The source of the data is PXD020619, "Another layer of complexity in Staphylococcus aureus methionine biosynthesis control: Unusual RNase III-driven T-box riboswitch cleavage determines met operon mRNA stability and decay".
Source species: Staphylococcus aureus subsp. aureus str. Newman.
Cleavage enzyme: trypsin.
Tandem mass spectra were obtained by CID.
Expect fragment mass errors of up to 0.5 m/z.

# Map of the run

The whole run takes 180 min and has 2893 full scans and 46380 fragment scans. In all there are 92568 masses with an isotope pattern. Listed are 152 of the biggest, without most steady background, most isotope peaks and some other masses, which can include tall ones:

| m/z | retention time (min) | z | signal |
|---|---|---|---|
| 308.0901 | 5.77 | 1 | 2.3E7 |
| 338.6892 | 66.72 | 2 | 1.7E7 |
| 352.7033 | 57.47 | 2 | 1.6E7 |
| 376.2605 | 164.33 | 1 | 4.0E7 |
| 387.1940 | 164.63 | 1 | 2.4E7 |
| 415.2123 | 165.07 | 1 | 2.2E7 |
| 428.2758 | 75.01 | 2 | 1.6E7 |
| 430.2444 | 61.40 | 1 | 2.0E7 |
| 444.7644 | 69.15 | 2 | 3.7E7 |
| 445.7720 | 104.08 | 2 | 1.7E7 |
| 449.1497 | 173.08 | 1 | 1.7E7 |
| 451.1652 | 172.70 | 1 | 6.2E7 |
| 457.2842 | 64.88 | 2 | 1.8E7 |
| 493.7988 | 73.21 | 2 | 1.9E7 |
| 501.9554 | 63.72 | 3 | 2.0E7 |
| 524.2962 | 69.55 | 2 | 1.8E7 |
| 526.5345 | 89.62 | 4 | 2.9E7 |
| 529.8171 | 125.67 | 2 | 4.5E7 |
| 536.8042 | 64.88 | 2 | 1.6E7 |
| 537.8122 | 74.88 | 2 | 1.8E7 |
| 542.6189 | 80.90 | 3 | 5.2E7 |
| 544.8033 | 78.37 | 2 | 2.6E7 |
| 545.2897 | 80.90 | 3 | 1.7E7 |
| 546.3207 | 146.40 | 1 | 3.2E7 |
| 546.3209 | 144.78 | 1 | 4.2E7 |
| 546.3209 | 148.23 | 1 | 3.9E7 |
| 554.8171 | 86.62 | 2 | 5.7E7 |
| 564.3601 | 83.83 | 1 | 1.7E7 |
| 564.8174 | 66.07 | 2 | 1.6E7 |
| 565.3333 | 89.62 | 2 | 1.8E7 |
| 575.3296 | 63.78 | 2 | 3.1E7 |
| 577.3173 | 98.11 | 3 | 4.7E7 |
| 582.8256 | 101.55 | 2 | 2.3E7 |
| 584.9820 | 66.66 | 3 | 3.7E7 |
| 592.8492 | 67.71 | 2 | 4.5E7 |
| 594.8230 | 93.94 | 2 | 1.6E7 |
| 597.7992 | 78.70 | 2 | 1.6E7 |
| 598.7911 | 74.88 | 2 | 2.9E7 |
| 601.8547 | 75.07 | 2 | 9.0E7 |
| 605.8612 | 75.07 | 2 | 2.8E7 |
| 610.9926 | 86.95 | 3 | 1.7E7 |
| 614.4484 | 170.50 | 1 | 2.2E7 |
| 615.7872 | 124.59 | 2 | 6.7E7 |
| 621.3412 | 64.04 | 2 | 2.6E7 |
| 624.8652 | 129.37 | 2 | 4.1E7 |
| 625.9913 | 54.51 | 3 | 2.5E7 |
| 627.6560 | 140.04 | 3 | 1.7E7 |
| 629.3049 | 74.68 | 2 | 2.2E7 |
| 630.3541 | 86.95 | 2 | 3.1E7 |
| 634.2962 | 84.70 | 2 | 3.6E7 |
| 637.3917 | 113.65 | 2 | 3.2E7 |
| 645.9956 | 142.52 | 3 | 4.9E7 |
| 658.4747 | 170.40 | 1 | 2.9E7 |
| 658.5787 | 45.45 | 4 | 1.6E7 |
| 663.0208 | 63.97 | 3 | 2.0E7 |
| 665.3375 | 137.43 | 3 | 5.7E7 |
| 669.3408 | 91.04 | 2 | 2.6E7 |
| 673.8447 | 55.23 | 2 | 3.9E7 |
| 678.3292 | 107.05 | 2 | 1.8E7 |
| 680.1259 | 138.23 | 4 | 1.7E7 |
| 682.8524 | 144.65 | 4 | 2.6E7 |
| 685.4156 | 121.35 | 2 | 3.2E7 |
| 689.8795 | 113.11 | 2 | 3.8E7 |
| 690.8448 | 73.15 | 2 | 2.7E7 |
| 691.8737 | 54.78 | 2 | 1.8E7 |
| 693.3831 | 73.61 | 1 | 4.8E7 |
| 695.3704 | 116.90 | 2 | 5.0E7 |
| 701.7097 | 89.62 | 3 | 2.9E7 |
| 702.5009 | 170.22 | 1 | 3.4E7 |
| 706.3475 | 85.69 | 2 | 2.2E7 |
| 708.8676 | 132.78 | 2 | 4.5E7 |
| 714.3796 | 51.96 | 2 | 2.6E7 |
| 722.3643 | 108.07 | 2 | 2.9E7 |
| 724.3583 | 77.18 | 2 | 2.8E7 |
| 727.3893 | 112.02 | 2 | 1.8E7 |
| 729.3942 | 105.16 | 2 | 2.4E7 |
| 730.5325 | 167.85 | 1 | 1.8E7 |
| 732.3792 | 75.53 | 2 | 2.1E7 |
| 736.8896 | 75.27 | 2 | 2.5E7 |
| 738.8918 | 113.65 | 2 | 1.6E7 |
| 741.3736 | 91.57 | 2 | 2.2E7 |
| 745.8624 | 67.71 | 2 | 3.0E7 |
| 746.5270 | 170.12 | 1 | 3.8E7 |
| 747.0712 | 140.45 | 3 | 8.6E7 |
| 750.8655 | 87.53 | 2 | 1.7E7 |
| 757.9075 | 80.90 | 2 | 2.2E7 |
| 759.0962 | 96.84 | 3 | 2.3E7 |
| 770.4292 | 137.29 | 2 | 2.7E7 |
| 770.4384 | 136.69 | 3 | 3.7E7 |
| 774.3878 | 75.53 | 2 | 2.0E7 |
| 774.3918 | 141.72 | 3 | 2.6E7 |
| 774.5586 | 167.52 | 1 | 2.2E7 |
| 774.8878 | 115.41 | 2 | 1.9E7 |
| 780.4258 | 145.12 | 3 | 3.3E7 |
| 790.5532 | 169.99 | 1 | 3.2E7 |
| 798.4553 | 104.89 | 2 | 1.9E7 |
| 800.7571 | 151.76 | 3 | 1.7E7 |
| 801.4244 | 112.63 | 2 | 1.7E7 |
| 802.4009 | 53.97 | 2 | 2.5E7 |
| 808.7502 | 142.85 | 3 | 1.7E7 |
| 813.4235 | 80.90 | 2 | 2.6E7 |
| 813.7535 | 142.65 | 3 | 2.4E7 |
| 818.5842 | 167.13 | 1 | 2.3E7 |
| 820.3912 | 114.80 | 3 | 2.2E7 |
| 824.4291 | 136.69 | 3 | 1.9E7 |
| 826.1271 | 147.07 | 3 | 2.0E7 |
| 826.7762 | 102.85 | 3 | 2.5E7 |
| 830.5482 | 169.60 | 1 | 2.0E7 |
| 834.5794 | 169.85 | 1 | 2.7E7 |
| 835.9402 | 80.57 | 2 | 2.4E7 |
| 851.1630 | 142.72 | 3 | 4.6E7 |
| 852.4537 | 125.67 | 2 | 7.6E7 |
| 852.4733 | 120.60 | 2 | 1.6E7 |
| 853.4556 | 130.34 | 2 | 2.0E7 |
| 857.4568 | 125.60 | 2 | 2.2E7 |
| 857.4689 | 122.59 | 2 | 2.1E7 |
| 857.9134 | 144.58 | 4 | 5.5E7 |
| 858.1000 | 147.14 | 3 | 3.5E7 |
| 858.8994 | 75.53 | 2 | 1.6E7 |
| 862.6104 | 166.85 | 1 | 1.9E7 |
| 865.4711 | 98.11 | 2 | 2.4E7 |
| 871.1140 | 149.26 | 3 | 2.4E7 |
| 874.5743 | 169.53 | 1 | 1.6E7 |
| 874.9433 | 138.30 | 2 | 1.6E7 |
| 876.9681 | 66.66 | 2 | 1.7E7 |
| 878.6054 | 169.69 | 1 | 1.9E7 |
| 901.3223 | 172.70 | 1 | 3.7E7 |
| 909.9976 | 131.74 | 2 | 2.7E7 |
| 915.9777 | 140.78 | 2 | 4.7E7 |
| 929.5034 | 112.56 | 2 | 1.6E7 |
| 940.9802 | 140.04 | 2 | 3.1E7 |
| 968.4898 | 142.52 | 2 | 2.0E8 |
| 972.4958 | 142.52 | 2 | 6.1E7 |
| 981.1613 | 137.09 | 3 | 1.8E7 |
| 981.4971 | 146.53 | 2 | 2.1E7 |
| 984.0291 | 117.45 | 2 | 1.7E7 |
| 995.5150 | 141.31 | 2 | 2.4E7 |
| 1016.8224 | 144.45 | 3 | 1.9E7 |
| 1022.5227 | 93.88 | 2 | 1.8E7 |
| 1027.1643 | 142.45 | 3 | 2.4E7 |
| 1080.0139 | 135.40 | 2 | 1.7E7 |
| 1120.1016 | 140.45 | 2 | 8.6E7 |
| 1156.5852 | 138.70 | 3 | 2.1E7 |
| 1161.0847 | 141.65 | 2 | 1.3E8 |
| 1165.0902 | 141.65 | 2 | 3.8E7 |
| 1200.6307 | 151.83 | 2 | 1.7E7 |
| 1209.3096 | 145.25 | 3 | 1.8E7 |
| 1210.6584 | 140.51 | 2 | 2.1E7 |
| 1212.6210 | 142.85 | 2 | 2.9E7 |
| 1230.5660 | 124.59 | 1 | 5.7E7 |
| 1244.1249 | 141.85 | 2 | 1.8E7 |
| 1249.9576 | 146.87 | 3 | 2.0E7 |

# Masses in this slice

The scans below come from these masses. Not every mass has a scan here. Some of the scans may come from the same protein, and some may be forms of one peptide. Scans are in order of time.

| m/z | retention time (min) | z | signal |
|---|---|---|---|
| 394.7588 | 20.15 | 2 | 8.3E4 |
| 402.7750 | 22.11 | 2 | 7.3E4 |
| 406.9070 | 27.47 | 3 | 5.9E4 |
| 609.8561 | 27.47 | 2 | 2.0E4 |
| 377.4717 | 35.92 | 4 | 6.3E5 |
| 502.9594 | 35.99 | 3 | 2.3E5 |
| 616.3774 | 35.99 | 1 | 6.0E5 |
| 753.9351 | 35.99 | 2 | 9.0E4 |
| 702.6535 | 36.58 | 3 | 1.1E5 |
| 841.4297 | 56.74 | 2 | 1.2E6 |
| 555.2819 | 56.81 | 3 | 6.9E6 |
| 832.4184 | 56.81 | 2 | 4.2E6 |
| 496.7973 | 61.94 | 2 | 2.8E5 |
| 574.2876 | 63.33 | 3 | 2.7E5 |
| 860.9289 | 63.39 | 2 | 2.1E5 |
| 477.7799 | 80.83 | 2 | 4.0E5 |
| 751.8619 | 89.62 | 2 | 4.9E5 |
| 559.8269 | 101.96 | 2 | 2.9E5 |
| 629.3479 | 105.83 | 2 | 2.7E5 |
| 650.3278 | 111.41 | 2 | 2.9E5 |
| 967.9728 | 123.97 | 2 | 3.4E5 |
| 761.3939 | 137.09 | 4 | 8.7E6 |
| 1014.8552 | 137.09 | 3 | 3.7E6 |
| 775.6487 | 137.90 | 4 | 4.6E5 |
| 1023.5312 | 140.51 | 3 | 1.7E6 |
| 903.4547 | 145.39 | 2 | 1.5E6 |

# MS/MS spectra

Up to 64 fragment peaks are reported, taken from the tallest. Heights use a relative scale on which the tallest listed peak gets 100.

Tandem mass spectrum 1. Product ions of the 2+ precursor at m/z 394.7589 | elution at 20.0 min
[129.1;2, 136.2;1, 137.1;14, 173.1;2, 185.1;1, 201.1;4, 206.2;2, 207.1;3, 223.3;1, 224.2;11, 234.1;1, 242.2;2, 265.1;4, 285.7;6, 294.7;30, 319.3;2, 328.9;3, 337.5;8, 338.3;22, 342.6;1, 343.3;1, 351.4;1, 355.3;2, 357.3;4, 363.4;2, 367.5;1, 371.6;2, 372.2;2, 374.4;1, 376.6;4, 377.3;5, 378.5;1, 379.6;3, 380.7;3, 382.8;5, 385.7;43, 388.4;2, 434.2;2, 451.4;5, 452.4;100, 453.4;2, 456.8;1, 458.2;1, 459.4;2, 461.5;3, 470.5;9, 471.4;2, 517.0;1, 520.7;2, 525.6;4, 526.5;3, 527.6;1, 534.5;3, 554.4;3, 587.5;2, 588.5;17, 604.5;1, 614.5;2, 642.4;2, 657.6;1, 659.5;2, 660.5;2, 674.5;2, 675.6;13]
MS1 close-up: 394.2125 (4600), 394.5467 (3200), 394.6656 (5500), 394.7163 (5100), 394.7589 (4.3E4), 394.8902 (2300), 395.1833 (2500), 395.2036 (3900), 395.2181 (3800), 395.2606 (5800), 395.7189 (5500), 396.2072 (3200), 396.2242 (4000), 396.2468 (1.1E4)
Hits: {"ISK[+8.0142]PGLR[+10.0083]": "very high"}
From: Small ribosomal subunit protein uS8 (rpsH, A6QJ78)
Ion assignments: 173.1 -> a2, 201.1 -> b2, 294.7 -> y5++, 319.3 -> b3-H2O, 338.3 -> y3-NH3 or y6++, 355.3 -> y3, 385.7 -> prec-H2O++, 452.4 -> y4, 453.4 -> y4 isotope, 587.5 -> b6-NH3, 588.5 -> y5, 675.6 -> y6

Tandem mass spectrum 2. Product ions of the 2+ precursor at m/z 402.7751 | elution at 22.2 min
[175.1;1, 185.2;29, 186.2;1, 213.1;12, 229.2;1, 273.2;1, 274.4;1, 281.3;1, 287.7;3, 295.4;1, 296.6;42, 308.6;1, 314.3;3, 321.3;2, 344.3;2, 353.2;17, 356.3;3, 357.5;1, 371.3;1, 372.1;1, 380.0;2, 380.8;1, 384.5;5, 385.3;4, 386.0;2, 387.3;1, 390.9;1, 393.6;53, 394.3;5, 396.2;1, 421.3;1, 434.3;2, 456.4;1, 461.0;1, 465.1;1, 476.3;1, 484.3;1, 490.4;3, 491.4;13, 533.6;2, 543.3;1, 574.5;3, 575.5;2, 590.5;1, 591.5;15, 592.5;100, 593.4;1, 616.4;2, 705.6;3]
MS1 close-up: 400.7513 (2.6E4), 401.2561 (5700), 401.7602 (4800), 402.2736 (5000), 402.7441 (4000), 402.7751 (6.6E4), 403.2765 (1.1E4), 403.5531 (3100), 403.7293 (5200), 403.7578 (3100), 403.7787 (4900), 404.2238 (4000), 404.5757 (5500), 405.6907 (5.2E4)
Hits: {"VITGLK[+8.0142]R[+10.0083]": "very high"}
From: Small ribosomal subunit protein uS8 (rpsH, A6QJ78)
Ion assignments: 185.2 -> y1 or a2, 213.1 -> b2, 296.6 -> y5++, 314.3 -> b3, 321.3 -> y2, 344.3 -> y6-H2O++, 353.2 -> b4-H2O or y6++, 393.6 -> prec-H2O++, 491.4 -> y4, 574.5 -> y5-H2O, 592.5 -> y5, 593.4 -> y5 isotope, 705.6 -> y6

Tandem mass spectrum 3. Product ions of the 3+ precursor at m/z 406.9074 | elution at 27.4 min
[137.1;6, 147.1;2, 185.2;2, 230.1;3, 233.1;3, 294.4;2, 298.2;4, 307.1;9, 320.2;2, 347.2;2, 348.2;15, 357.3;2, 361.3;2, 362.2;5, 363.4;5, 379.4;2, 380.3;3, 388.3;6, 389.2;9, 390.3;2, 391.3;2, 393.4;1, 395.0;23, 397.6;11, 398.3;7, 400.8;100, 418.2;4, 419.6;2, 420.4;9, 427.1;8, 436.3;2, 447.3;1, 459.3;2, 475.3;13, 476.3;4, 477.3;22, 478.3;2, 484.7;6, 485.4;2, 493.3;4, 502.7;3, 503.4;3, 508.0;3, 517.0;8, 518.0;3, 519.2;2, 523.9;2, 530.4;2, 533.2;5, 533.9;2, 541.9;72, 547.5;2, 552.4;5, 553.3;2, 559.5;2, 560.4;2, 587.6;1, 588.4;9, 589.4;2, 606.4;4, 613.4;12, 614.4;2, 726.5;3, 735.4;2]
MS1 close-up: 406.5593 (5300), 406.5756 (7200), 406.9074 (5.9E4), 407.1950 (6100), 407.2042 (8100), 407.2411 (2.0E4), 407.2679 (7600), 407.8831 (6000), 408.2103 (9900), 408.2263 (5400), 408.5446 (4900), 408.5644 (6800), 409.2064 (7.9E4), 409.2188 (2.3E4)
Hits: {"K[+8.0142]NEIIK[+8.0142]EYR[+10.0083]": "very high"}
From: Small ribosomal subunit protein uS15 (rpsO, A6QGH2)
Ion assignments: 185.2 -> y1, 307.1 -> y4++, 348.2 -> y2, 362.2 -> b3-H2O, 380.3 -> b3, 400.8 -> prec-H2O+++, 420.4 -> y6++, 436.3 -> b7++, 475.3 -> b4-H2O, 477.3 -> y3, 478.3 -> y3 isotope, 493.3 -> b4, 541.9 -> y8++, 588.4 -> b5-H2O, 606.4 -> b5, 613.4 -> y4, 614.4 -> y4 isotope, 726.5 -> y5

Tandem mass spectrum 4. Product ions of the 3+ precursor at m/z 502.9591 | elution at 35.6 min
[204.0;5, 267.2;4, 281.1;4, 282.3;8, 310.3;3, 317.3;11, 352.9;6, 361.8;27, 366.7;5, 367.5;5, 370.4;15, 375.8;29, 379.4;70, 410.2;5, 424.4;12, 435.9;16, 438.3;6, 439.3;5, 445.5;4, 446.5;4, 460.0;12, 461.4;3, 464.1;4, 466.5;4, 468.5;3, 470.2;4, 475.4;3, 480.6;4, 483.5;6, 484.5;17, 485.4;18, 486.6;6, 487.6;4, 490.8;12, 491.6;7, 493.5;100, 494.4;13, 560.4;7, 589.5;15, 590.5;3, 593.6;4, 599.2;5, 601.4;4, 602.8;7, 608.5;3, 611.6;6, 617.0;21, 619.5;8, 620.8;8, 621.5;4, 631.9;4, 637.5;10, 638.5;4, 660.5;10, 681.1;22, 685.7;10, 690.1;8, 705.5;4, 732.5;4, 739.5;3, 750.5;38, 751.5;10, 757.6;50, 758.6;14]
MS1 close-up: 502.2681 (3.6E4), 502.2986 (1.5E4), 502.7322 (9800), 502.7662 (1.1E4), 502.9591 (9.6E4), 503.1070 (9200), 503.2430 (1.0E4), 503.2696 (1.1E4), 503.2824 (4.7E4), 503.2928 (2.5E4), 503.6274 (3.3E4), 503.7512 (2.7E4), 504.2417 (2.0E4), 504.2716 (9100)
Hits: {"HEKLELPASNIKK": "very high"}
From: Small ribosomal subunit protein uS8 (rpsH, A6QJ78)
Ion assignments: 267.2 -> b2, 370.4 -> y3-H2O or y7-H2O++, 375.8 -> b6++, 379.4 -> y7++, 424.4 -> b7++, 435.9 -> y8++, 460.0 -> b8++, 484.5 -> y4-H2O, 485.4 -> y4-NH3, 560.4 -> b10++, 589.5 -> y5, 590.5 -> y5 isotope, 617.0 -> b11++, 619.5 -> b5-H2O, 637.5 -> b5, 638.5 -> b5 isotope, 660.5 -> y6, 681.1 -> b12++, 685.7 -> y12++, 732.5 -> b6-H2O, 750.5 -> b6, 751.5 -> b6 isotope, 757.6 -> y7, 758.6 -> y7 isotope

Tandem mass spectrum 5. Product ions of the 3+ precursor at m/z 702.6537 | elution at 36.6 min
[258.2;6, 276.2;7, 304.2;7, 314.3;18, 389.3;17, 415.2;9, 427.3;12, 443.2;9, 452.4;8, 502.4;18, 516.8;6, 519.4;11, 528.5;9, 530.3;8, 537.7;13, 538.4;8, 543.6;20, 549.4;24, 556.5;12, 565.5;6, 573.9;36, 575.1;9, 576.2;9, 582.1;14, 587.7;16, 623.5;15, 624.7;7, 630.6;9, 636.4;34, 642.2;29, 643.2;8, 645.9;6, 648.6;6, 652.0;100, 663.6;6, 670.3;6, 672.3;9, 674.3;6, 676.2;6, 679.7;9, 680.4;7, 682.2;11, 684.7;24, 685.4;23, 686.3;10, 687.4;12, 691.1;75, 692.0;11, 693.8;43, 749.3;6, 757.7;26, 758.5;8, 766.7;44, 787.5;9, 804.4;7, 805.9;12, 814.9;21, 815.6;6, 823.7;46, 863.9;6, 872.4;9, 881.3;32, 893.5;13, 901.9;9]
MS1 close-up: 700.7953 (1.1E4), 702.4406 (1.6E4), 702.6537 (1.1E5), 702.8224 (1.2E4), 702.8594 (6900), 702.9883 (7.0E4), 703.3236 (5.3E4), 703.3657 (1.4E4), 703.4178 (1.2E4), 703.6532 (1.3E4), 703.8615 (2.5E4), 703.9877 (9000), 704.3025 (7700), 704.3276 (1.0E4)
Hits: no confident match

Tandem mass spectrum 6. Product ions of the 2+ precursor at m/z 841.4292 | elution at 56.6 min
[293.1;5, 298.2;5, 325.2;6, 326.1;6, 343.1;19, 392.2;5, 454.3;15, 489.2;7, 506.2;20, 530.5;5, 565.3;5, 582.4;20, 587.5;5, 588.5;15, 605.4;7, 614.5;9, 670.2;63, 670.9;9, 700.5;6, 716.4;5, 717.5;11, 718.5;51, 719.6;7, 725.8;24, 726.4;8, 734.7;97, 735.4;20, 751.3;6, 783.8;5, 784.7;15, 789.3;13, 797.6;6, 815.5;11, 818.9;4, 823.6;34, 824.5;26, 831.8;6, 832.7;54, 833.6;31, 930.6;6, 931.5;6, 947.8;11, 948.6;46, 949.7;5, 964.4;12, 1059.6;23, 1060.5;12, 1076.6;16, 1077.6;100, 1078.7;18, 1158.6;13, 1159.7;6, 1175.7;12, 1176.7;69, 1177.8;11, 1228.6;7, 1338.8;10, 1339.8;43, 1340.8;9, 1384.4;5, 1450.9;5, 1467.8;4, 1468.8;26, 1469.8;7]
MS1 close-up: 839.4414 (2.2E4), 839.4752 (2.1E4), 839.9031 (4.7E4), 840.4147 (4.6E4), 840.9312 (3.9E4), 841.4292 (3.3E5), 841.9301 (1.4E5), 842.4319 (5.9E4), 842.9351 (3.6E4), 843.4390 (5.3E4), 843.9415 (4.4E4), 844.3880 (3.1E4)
Hits: {"NVEYVEDDK[+8.0142]QGVLR[+10.0083]": "very high"}
From: Small ribosomal subunit protein uS8 (rpsH, A6QJ78)
Ion assignments: 298.2 -> y2, 325.2 -> b3-H2O, 326.1 -> b3-NH3, 343.1 -> b3, 454.3 -> y4, 489.2 -> b4-NH3, 506.2 -> b4, 530.5 -> y9-H2O++, 565.3 -> y5-NH3, 582.4 -> y5, 587.5 -> b5-H2O, 605.4 -> b5, 670.2 -> y11++, 700.5 -> y6-H2O, 716.4 -> b6-H2O, 717.5 -> b6-NH3, 718.5 -> y6, 719.6 -> y6 isotope, 734.7 -> y12++, 784.7 -> y13++, 815.5 -> y7-H2O, 832.7 -> prec-H2O++, 930.6 -> y8-H2O, 948.6 -> y8, 949.7 -> y8 isotope, 964.4 -> b8, 1059.6 -> y9-H2O, 1077.6 -> y9, 1078.7 -> y9 isotope, 1158.6 -> y10-H2O, 1176.7 -> y10, 1177.8 -> y10 isotope, 1228.6 -> b10, 1339.8 -> y11, 1340.8 -> y11 isotope, 1450.9 -> y12-H2O, 1468.8 -> y12

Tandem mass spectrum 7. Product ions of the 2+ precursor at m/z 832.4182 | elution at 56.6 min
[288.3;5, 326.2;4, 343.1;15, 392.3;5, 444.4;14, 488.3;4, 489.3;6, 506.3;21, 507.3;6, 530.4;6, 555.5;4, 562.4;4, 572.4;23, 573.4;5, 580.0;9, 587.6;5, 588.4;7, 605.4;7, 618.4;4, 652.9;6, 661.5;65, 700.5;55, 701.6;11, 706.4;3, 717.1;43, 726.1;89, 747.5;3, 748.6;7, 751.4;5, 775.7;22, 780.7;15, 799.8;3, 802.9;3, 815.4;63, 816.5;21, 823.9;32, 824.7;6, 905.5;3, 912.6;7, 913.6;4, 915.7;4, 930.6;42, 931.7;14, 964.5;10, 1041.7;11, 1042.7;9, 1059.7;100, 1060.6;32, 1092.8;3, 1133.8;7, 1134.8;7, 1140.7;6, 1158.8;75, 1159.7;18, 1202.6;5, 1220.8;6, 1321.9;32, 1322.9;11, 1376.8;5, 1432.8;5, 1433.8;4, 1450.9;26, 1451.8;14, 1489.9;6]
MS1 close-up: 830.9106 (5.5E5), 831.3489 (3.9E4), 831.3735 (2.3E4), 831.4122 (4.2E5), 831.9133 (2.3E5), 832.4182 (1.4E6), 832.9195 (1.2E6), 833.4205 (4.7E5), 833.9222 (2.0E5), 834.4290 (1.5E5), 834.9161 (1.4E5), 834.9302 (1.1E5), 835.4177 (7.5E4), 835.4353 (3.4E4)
Against scan 6, the neutral mass is about 18.02 Da lighter. Recurring here: scan 6's b3, b4, b5 and b8. Moved by the same mass: scan 6's y6 to 700.5, y8 to 930.6, y9 to 1059.7, y10 to 1158.8, y11 to 1321.9.
Hits: {"NVEYVEDDKQGVLR": "very high"}
From: Small ribosomal subunit protein uS8 (rpsH, A6QJ78)
Ion assignments: 288.3 -> y2, 326.2 -> b3-NH3, 343.1 -> b3, 444.4 -> y4, 488.3 -> b4-H2O, 489.3 -> b4-NH3, 506.3 -> b4, 507.3 -> b4 isotope, 530.4 -> y9++, 555.5 -> y5-NH3, 572.4 -> y5, 573.4 -> y5 isotope, 580.0 -> y10++, 587.6 -> b5-H2O, 588.4 -> b5-NH3, 605.4 -> b5, 661.5 -> y11++, 700.5 -> y6, 701.6 -> y6 isotope, 706.4 -> a6, 726.1 -> y12++, 775.7 -> y13++, 815.4 -> y7, 816.5 -> y7 isotope, 823.9 -> prec-H2O++, 912.6 -> y8-H2O, 930.6 -> y8, 931.7 -> y8 isotope, 964.5 -> b8, 1041.7 -> y9-H2O, 1042.7 -> y9-H2O isotope, 1059.7 -> y9, 1060.6 -> y9 isotope, 1092.8 -> b9, 1140.7 -> y10-H2O, 1158.8 -> y10, 1159.7 -> y10 isotope, 1202.6 -> b10-H2O, 1220.8 -> b10, 1321.9 -> y11, 1322.9 -> y11 isotope, 1376.8 -> b12, 1432.8 -> y12-H2O, 1450.9 -> y12, 1451.8 -> y12 isotope, 1489.9 -> b13

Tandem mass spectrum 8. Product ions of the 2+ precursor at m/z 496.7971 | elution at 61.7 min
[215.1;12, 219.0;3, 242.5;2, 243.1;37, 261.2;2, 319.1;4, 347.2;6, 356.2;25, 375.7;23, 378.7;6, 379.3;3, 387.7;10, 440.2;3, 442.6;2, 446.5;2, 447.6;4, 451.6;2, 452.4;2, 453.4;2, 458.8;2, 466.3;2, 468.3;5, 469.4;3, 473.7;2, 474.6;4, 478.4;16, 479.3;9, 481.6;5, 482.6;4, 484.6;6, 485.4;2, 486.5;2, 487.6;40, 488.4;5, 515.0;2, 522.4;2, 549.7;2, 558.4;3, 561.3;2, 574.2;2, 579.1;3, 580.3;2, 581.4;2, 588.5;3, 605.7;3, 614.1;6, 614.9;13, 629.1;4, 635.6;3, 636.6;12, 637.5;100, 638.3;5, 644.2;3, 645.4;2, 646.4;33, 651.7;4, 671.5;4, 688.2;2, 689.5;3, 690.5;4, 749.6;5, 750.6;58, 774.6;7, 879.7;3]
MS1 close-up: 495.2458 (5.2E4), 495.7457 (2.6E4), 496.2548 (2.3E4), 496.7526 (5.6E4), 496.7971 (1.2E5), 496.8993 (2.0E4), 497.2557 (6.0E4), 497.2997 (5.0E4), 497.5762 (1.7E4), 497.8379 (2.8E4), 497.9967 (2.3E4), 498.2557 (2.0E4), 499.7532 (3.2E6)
Hits: {"LELPASNIK[+8.0142]": "very high"}
From: Small ribosomal subunit protein uS8 (rpsH, A6QJ78)
Ion assignments: 215.1 -> a2, 243.1 -> b2, 356.2 -> b3, 375.7 -> y7++, 452.4 -> y4-NH3, 487.6 -> prec-H2O++, 522.4 -> y5-H2O, 637.5 -> y6, 638.3 -> y6 isotope, 750.6 -> y7, 879.7 -> y8

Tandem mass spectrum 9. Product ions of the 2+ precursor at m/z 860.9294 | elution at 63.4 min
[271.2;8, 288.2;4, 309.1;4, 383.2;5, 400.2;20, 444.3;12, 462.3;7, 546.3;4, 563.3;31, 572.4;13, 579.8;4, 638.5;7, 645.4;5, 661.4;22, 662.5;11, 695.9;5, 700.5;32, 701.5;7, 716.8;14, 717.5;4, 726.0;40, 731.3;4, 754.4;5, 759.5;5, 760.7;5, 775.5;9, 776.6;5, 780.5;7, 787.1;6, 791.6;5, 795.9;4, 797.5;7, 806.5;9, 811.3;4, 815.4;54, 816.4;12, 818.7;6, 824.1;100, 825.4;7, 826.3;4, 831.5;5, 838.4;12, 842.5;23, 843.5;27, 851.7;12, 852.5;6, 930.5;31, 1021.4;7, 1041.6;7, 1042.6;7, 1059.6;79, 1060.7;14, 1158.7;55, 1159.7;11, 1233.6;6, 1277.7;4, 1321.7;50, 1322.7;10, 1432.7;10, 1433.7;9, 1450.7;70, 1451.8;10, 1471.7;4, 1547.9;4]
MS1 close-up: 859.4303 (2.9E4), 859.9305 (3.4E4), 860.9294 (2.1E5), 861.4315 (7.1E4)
Compared with scan 7, the neutral mass is about 57.02 Da heavier. Recurring here: scan 7's y9, y10, y10++, y11, y11++, y12, y12++ and y13++. Moved by the same mass: scan 7's b3 to 400.2, b4 to 563.3, b8 to 1021.4, b10 to 1277.7.
Hits: {"[+57.0215]-NVEYVEDDKQGVLR": "high"}
From: Small ribosomal subunit protein uS8 (rpsH, A6QJ78)
Ion assignments: 271.2 -> b2, 288.2 -> y2, 383.2 -> b3-NH3, 400.2 -> b3, 444.3 -> y4, 546.3 -> b4-NH3, 563.3 -> b4, 572.4 -> y5, 579.8 -> y10++, 645.4 -> b5-NH3, 661.4 -> y11++, 700.5 -> y6, 701.5 -> y6 isotope, 726.0 -> y12++, 775.5 -> y13++, 797.5 -> y7-H2O, 815.4 -> y7, 816.4 -> y7 isotope, 930.5 -> y8, 1021.4 -> b8, 1041.6 -> y9-H2O, 1042.6 -> y9-NH3, 1059.6 -> y9, 1060.7 -> y9 isotope, 1158.7 -> y10, 1159.7 -> y10 isotope, 1277.7 -> b10, 1321.7 -> y11, 1322.7 -> y11 isotope, 1432.7 -> y12-H2O, 1450.7 -> y12, 1451.8 -> y12 isotope

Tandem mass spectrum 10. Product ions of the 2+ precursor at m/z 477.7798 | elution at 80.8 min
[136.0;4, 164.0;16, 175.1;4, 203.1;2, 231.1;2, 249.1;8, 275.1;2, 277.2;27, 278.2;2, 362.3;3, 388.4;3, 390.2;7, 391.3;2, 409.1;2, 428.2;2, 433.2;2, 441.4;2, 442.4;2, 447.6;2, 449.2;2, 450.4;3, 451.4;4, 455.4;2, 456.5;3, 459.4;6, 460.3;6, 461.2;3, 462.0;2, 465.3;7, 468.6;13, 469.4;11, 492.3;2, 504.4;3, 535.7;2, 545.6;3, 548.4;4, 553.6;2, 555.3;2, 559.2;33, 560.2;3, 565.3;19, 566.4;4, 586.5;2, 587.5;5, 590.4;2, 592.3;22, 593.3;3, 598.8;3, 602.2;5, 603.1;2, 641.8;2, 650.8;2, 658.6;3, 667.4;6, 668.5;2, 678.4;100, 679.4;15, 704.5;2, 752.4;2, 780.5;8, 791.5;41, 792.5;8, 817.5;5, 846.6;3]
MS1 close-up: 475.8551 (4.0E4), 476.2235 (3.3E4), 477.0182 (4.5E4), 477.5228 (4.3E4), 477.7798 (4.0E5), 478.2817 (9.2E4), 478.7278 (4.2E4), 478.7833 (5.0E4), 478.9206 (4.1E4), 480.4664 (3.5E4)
Hits: {"[+26.0157]-HLLNYLR": "high"}
From: Small ribosomal subunit protein uS15 (rpsO, A6QGH2)
Ion assignments: 164.0 -> b1, 175.1 -> y1, 249.1 -> a2, 277.2 -> b2, 362.3 -> a3, 390.2 -> b3, 391.3 -> b3 isotope, 451.4 -> y3, 468.6 -> prec-H2O++, 504.4 -> b4, 565.3 -> y4, 566.4 -> y4 isotope, 667.4 -> b5, 668.5 -> b5 isotope, 678.4 -> y5, 679.4 -> y5 isotope, 780.5 -> b6, 791.5 -> y6, 792.5 -> y6 isotope

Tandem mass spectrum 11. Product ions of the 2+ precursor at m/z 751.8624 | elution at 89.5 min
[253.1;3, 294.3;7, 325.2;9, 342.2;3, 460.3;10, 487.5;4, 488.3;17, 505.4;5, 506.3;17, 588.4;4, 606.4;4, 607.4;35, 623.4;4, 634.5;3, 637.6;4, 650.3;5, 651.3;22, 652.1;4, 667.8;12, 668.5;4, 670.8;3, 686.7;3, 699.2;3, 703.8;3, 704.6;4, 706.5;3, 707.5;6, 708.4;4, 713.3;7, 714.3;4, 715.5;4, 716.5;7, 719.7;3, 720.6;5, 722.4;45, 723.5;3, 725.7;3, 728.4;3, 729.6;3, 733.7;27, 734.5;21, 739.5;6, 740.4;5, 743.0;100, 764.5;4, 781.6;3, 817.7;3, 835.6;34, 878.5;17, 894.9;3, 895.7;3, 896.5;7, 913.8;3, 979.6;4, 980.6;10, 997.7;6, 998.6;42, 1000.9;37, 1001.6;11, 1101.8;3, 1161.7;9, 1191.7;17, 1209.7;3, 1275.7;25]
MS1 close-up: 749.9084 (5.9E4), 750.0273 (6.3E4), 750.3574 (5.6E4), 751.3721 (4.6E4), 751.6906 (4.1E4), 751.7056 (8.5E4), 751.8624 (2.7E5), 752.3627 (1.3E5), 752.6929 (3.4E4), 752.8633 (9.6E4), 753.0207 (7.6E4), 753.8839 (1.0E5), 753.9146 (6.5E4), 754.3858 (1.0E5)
Hits: {"QVNYYIDTPDFK": "very high"}
From: Uncharacterized protein (NWMN_0874, A0A0H3K7V4)
Ion assignments: 294.3 -> y2, 325.2 -> b3-NH3, 342.2 -> b3, 488.3 -> b4-NH3 or y4-H2O, 505.4 -> b4, 506.3 -> y4, 607.4 -> y5, 651.3 -> b5-NH3, 652.1 -> b5-NH3 isotope, 722.4 -> y6, 723.5 -> y6 isotope, 743.0 -> prec-H2O++, 764.5 -> b6-NH3, 781.6 -> b6, 835.6 -> y7, 878.5 -> b7-H2O, 896.5 -> b7, 979.6 -> b8-H2O, 980.6 -> b8-NH3 or y8-H2O, 998.6 -> y8, 1161.7 -> y9, 1191.7 -> b10-H2O, 1209.7 -> b10, 1275.7 -> y10

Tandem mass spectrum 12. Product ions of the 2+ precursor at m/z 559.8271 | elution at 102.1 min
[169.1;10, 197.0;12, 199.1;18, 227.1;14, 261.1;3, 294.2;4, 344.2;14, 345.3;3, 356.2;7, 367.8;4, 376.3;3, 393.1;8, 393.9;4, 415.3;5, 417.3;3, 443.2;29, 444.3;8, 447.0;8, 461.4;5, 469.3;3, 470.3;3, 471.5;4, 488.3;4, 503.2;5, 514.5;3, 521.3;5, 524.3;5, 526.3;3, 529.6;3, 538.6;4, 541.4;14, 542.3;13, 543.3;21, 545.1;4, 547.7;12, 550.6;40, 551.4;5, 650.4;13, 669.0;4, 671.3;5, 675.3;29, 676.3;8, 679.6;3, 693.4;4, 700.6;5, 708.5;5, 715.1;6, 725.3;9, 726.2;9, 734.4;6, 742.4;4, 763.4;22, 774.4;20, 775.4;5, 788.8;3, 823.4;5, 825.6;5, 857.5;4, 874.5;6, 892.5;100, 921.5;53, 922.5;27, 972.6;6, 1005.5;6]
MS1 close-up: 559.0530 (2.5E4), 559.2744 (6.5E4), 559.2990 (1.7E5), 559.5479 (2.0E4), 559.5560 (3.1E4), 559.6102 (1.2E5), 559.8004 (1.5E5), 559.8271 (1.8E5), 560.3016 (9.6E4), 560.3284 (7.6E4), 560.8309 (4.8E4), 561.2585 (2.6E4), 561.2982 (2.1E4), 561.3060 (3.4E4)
Hits: {"IIELEQVFK": "very high"}
From: Peptidase M20 dimerisation domain-containing protein (NWMN_0511, A0A0H3K762)
Ion assignments: 199.1 -> a2, 227.1 -> b2, 261.1 -> y4++, 294.2 -> y2, 356.2 -> b3, 376.3 -> y3-NH3, 393.1 -> y3, 469.3 -> b4, 521.3 -> y4, 550.6 -> prec-H2O++, 650.4 -> y5, 763.4 -> y6, 825.6 -> b7, 874.5 -> y7-H2O, 892.5 -> y7, 972.6 -> b8, 1005.5 -> y8

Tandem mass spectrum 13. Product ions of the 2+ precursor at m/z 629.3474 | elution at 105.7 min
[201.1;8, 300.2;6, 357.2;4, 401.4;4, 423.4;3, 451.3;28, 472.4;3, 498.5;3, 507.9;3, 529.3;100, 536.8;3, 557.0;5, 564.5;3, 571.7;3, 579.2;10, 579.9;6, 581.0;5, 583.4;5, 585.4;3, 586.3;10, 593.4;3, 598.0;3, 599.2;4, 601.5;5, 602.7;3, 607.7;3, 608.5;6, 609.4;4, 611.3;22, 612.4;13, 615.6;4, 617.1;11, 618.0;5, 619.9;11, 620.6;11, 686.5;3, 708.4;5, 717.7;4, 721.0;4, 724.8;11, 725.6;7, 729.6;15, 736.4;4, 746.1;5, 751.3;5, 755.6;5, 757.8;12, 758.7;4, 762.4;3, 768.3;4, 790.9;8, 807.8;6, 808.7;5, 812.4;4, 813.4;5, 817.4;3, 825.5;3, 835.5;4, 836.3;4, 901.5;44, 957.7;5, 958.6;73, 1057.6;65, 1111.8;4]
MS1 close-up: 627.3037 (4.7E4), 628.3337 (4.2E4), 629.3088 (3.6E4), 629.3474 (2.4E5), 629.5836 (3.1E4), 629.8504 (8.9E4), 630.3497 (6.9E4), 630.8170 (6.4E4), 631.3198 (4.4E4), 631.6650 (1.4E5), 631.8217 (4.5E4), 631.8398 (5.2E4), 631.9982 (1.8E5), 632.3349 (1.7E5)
Hits: {"SIVGPFAYYIK": "very high"}
From: Diacylglycerol kinase (dagK, A6QIC6)
Ion assignments: 201.1 -> b2, 300.2 -> b3, 357.2 -> b4, 423.4 -> y3, 451.3 -> y7++, 529.3 -> y9++, 583.4 -> b6-H2O, 586.3 -> y4, 601.5 -> b6, 620.6 -> prec-H2O++, 817.4 -> b8-H2O, 835.5 -> b8, 901.5 -> y7, 958.6 -> y8, 1057.6 -> y9, 1111.8 -> b10

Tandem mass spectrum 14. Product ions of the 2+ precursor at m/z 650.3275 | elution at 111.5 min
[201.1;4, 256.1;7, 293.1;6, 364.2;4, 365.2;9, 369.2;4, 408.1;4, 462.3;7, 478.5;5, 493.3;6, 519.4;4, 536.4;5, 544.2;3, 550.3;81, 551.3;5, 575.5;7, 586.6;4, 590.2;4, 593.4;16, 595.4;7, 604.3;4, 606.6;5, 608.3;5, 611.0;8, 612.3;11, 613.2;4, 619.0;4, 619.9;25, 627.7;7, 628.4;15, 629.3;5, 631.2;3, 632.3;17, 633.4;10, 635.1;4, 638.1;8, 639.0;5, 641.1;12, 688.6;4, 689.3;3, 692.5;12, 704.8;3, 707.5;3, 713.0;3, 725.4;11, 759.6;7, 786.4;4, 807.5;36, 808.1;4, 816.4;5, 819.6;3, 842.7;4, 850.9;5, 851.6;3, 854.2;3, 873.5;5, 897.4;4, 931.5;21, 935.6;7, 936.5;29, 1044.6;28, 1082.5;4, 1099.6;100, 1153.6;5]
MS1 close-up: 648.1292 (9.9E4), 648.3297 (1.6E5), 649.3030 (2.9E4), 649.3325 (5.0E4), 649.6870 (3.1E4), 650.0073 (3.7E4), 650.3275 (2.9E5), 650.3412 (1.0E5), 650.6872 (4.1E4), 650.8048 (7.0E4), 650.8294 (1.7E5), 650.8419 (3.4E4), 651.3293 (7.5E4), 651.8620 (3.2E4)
Hits: {"SIYEDVDIFAK": "very high"}
From: Uncharacterized protein (NWMN_0518, A0A0H3K765)
Ion assignments: 364.2 -> b3, 365.2 -> y3, 478.5 -> y4, 493.3 -> b4, 550.3 -> y9++, 593.4 -> y5, 608.3 -> b5, 689.3 -> b6-H2O, 692.5 -> y6, 707.5 -> b6, 807.5 -> y7, 935.6 -> b8, 936.5 -> y8, 1099.6 -> y9, 1153.6 -> b10

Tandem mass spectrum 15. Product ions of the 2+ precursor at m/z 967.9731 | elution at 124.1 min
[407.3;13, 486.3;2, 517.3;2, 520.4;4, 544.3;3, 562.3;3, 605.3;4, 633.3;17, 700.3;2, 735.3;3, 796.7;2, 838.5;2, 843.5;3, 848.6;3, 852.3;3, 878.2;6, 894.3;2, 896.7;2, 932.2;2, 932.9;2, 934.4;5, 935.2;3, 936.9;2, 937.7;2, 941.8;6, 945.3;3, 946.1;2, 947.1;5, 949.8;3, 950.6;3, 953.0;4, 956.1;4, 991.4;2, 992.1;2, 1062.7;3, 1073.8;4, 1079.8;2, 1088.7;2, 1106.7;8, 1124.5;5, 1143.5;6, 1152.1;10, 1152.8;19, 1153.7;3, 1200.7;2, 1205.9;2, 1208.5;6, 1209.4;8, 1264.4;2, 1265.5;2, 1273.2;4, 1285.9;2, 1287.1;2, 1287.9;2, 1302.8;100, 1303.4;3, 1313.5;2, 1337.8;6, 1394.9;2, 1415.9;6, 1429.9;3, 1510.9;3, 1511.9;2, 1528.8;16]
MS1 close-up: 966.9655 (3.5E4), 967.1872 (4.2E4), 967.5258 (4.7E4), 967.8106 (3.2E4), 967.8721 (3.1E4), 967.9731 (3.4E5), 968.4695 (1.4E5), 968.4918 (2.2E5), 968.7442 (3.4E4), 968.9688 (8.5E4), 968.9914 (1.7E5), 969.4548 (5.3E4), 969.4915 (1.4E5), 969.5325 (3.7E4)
Hits: {"ADFDALPVEELNDVPYK": "very high"}
From: Peptidase M20 dimerisation domain-containing protein (NWMN_0511, A0A0H3K762)
Ion assignments: 407.3 -> y3, 520.4 -> b5, 605.3 -> a6, 633.3 -> b6, 848.6 -> y7, 1088.7 -> y9-H2O, 1106.7 -> y9, 1200.7 -> b11, 1302.8 -> y11, 1415.9 -> y12, 1510.9 -> b14-H2O, 1528.8 -> b14

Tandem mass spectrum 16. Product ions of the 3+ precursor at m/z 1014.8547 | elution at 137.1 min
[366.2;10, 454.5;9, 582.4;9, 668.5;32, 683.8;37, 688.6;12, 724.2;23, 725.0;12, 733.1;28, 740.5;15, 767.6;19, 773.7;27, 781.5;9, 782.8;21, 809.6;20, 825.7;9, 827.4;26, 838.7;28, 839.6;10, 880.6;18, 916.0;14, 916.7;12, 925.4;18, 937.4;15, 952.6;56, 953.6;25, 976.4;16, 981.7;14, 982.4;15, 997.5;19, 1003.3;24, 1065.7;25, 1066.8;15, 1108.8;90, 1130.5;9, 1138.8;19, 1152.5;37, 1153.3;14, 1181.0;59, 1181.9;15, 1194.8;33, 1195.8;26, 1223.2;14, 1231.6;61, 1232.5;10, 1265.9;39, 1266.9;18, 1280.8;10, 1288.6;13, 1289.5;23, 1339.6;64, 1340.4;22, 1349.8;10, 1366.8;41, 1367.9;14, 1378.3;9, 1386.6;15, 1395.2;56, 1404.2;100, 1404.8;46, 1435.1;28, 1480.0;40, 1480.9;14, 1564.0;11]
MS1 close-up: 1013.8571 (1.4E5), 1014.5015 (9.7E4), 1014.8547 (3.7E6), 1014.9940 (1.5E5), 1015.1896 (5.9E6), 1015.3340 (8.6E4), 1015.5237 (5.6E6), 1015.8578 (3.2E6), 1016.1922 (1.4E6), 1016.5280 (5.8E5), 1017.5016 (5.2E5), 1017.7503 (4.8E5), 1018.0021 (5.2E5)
Hits: {"VHETDTGSPEVQIAVLTAEINAVNEHLR": "very high"}
From: Small ribosomal subunit protein uS15 (rpsO, A6QGH2)
Ion assignments: 366.2 -> b3, 582.4 -> b5, 668.5 -> y5, 724.2 -> b14-H2O++, 733.1 -> b14++, 740.5 -> b7, 767.6 -> y6, 773.7 -> b15-H2O++, 782.8 -> b15++, 825.7 -> y15++, 827.4 -> b8, 838.7 -> y7, 839.6 -> y7 isotope, 880.6 -> b17-H2O++, 925.4 -> b18++, 937.4 -> y17-H2O++, 952.6 -> y8, 953.6 -> y8 isotope, 1065.7 -> y9, 1066.8 -> y9 isotope, 1108.8 -> y20++, 1138.8 -> b22++, 1152.5 -> y21++ or b11, 1181.0 -> y22++, 1194.8 -> y10, 1195.8 -> y10 isotope, 1231.6 -> y23++, 1265.9 -> y11, 1266.9 -> y11 isotope, 1280.8 -> b12, 1339.6 -> y25++, 1349.8 -> y12-NH3, 1366.8 -> y12, 1367.9 -> y12 isotope, 1378.3 -> b26++, 1404.2 -> y26++, 1435.1 -> b27++, 1480.0 -> y13, 1480.9 -> y13 isotope, 1564.0 -> b15

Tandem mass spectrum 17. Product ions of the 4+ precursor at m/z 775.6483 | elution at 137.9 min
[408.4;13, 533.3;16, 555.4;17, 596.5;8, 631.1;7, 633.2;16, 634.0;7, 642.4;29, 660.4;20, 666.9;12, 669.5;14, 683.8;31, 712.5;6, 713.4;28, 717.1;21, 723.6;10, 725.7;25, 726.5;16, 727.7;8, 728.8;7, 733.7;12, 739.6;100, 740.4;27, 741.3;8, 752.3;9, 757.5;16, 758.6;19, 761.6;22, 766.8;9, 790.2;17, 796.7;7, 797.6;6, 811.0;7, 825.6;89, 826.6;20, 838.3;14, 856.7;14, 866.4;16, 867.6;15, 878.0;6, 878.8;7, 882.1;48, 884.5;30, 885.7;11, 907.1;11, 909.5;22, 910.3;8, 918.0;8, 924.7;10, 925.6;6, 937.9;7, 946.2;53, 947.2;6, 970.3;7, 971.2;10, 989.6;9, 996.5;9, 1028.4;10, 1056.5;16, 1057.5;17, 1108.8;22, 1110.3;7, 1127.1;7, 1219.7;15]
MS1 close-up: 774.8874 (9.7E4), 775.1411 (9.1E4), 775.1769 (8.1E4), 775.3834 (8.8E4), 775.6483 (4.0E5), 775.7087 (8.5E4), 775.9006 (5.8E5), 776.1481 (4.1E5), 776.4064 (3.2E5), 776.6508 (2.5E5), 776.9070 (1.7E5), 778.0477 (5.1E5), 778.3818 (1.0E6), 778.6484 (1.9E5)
Compared with scan 16, the neutral mass is about 57.02 Da heavier. Recurring here: that scan's y7, y15++ and y20++. Shifted by that mass, divided by the ion's charge: that scan's b8 to 884.5, b14++ to 761.6, b15++ to 811.0.
Hits: {"[+57.0215]-VHETDTGSPEVQIAVLTAEINAVNEHLR": "low", "VH[+57.0215]ETDTGSPEVQIAVLTAEINAVNEHLR": "very low"}
The fragments leave the site open.
From: Small ribosomal subunit protein uS15 (rpsO, A6QGH2), if the peptide is right
Ion assignments, taking the likeliest candidate: 533.3 -> y9++, 631.1 -> y17+++, 669.5 -> b12++, 683.8 -> y12++, 739.6 -> y20+++, 761.6 -> b14++, 790.2 -> y14++, 811.0 -> b15++, 825.6 -> y15++, 838.3 -> y7, 866.4 -> b8-H2O, 882.1 -> y16++, 884.5 -> b8, 885.7 -> b8 isotope, 918.0 -> b17++, 946.2 -> y17++, 1108.8 -> y20++, 1110.3 -> b10

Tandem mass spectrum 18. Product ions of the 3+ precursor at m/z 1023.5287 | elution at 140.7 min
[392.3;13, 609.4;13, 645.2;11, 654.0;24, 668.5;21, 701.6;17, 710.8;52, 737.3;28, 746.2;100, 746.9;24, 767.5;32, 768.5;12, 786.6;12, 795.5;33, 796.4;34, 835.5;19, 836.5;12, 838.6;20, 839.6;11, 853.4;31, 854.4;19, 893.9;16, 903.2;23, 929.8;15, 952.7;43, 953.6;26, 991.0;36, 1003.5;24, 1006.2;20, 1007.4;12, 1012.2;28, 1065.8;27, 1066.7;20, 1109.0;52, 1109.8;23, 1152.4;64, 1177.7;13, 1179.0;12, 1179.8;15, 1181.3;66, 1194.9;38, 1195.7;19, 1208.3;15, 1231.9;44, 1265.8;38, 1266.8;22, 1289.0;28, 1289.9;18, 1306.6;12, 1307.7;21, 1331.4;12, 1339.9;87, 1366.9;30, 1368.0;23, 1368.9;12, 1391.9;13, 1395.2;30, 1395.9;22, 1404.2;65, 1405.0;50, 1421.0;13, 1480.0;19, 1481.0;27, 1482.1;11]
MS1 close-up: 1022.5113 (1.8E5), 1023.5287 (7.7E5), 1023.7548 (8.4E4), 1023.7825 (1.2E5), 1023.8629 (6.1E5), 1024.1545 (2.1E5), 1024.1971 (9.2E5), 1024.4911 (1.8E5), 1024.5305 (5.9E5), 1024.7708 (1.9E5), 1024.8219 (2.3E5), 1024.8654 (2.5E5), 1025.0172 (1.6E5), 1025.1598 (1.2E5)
Against scan 16, the neutral mass is about 26.02 Da heavier. Shared peaks include that scan's y8, y9, y10, y11, y12, y13, y20++ and y26++. Moved by the same mass, divided by the ion's charge: that scan's b3 to 392.3, b8 to 853.4, b12 to 1306.6, b14++ to 746.2, b15++ to 795.5.
Hits: {"[+26.0157]-VHETDTGSPEVQIAVLTAEINAVNEHLR": "high"}
From: Small ribosomal subunit protein uS15 (rpsO, A6QGH2)
Ion assignments: 392.3 -> b3, 654.0 -> b12++, 668.5 -> y5, 710.8 -> b13++, 746.2 -> b14++, 767.5 -> y6, 768.5 -> y6 isotope, 786.6 -> b15-H2O++, 795.5 -> b15++, 835.5 -> b8-H2O, 836.5 -> b8-H2O isotope, 838.6 -> y7, 839.6 -> y7 isotope, 853.4 -> b8, 854.4 -> b8 isotope, 952.7 -> y8, 953.6 -> y8 isotope, 1065.8 -> y9, 1066.7 -> y9 isotope, 1109.0 -> y20++, 1152.4 -> y21++, 1177.7 -> y10-NH3, 1194.9 -> y10, 1195.7 -> y10 isotope, 1265.8 -> y11, 1266.8 -> y11 isotope, 1289.0 -> y24++, 1306.6 -> b12, 1366.9 -> y12, 1368.0 -> y12 isotope, 1404.2 -> y26++, 1480.0 -> y13

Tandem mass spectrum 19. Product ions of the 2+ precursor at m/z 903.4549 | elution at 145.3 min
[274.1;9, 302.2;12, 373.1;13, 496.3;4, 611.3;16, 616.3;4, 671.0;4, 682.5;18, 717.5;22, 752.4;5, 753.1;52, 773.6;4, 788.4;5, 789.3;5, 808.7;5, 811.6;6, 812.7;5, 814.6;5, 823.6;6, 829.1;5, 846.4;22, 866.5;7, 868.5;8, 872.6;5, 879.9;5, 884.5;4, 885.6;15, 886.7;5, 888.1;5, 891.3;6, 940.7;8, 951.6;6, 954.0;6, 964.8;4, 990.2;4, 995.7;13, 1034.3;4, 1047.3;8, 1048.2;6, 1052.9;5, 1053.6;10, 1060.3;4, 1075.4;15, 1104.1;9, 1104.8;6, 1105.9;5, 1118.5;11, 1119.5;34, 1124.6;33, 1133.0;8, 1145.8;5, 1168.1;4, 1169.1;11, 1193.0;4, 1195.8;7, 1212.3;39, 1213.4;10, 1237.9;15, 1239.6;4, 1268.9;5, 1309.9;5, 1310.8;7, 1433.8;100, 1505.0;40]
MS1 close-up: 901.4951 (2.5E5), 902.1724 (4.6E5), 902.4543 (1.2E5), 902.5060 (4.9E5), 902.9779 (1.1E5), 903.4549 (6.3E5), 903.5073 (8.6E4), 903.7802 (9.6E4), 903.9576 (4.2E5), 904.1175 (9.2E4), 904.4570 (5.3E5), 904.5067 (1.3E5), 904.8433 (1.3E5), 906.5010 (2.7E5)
Hits: {"DKEHTFDSDILTTRK": "very low"}
From: Cassette chromosome helicase-like protein (Q9S0L7), if the peptide is right
Ion assignments: 373.1 -> b3, 611.3 -> b5, 717.5 -> y12++, 846.4 -> y7, 1047.3 -> a9, 1075.4 -> b9, 1433.8 -> y12

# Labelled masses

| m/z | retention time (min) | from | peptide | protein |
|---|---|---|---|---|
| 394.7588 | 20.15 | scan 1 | ISK[+8.0142]PGLR[+10.0083] | rpsH |
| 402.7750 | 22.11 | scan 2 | VITGLK[+8.0142]R[+10.0083] | rpsH |
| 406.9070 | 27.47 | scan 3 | K[+8.0142]NEIIK[+8.0142]EYR[+10.0083] | rpsO |
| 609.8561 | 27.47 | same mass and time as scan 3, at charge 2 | K[+8.0142]NEIIK[+8.0142]EYR[+10.0083] | rpsO |
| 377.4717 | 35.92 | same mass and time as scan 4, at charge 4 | HEKLELPASNIKK | rpsH |
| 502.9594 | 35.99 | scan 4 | HEKLELPASNIKK | rpsH |
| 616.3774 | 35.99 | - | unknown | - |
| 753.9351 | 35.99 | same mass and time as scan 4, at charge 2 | HEKLELPASNIKK | rpsH |
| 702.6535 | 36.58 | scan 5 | unknown | - |
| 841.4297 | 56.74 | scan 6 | NVEYVEDDK[+8.0142]QGVLR[+10.0083] | rpsH |
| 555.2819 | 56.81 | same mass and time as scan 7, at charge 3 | NVEYVEDDKQGVLR | rpsH |
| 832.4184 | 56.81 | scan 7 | NVEYVEDDKQGVLR | rpsH |
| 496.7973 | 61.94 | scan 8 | LELPASNIK[+8.0142] | rpsH |
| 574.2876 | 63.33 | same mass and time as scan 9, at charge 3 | [+57.0215]-NVEYVEDDKQGVLR | rpsH |
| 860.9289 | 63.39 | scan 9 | [+57.0215]-NVEYVEDDKQGVLR | rpsH |
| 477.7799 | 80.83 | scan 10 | [+26.0157]-HLLNYLR | rpsO |
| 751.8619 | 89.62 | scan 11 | QVNYYIDTPDFK | Uncharacterized protein (A0A0H3K7V4) |
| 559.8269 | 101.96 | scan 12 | IIELEQVFK | Peptidase M20 dimerisation domain-containing protein (A0A0H3K762) |
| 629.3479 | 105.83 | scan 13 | SIVGPFAYYIK | dagK |
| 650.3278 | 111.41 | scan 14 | SIYEDVDIFAK | Uncharacterized protein (A0A0H3K765) |
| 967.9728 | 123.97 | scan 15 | ADFDALPVEELNDVPYK | Peptidase M20 dimerisation domain-containing protein (A0A0H3K762) |
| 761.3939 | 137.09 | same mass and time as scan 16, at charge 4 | VHETDTGSPEVQIAVLTAEINAVNEHLR | rpsO |
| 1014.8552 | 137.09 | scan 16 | VHETDTGSPEVQIAVLTAEINAVNEHLR | rpsO |
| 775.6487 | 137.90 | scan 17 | [+57.0215]-VHETDTGSPEVQIAVLTAEINAVNEHLR (uncertain) | rpsO, if the peptide is right |
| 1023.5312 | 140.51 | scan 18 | [+26.0157]-VHETDTGSPEVQIAVLTAEINAVNEHLR | rpsO |
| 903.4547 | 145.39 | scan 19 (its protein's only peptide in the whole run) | DKEHTFDSDILTTRK (only a guess) | Cassette chromosome helicase-like protein (Q9S0L7), if the peptide is right (rests on one peptide) |

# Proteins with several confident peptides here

- Scans 1, 2, 4, 6, 7, 8 and 9: 5 peptides of Small ribosomal subunit protein uS8 (rpsH, A6QJ78). These scans cover residues 22-34, 48-61 and 73-86 of its 132 residues.
- Scans 3, 10, 16 and 18: 3 peptides of Small ribosomal subunit protein uS15 (rpsO, A6QGH2). These scans cover residues 8-44 and 65-71 of its 89 residues. Scan 17 may belong here too.
- Scans 12 and 15: 2 peptides of Peptidase M20 dimerisation domain-containing protein (NWMN_0511, A0A0H3K762). These scans cover residues 79-95 and 384-392 of its 394 residues.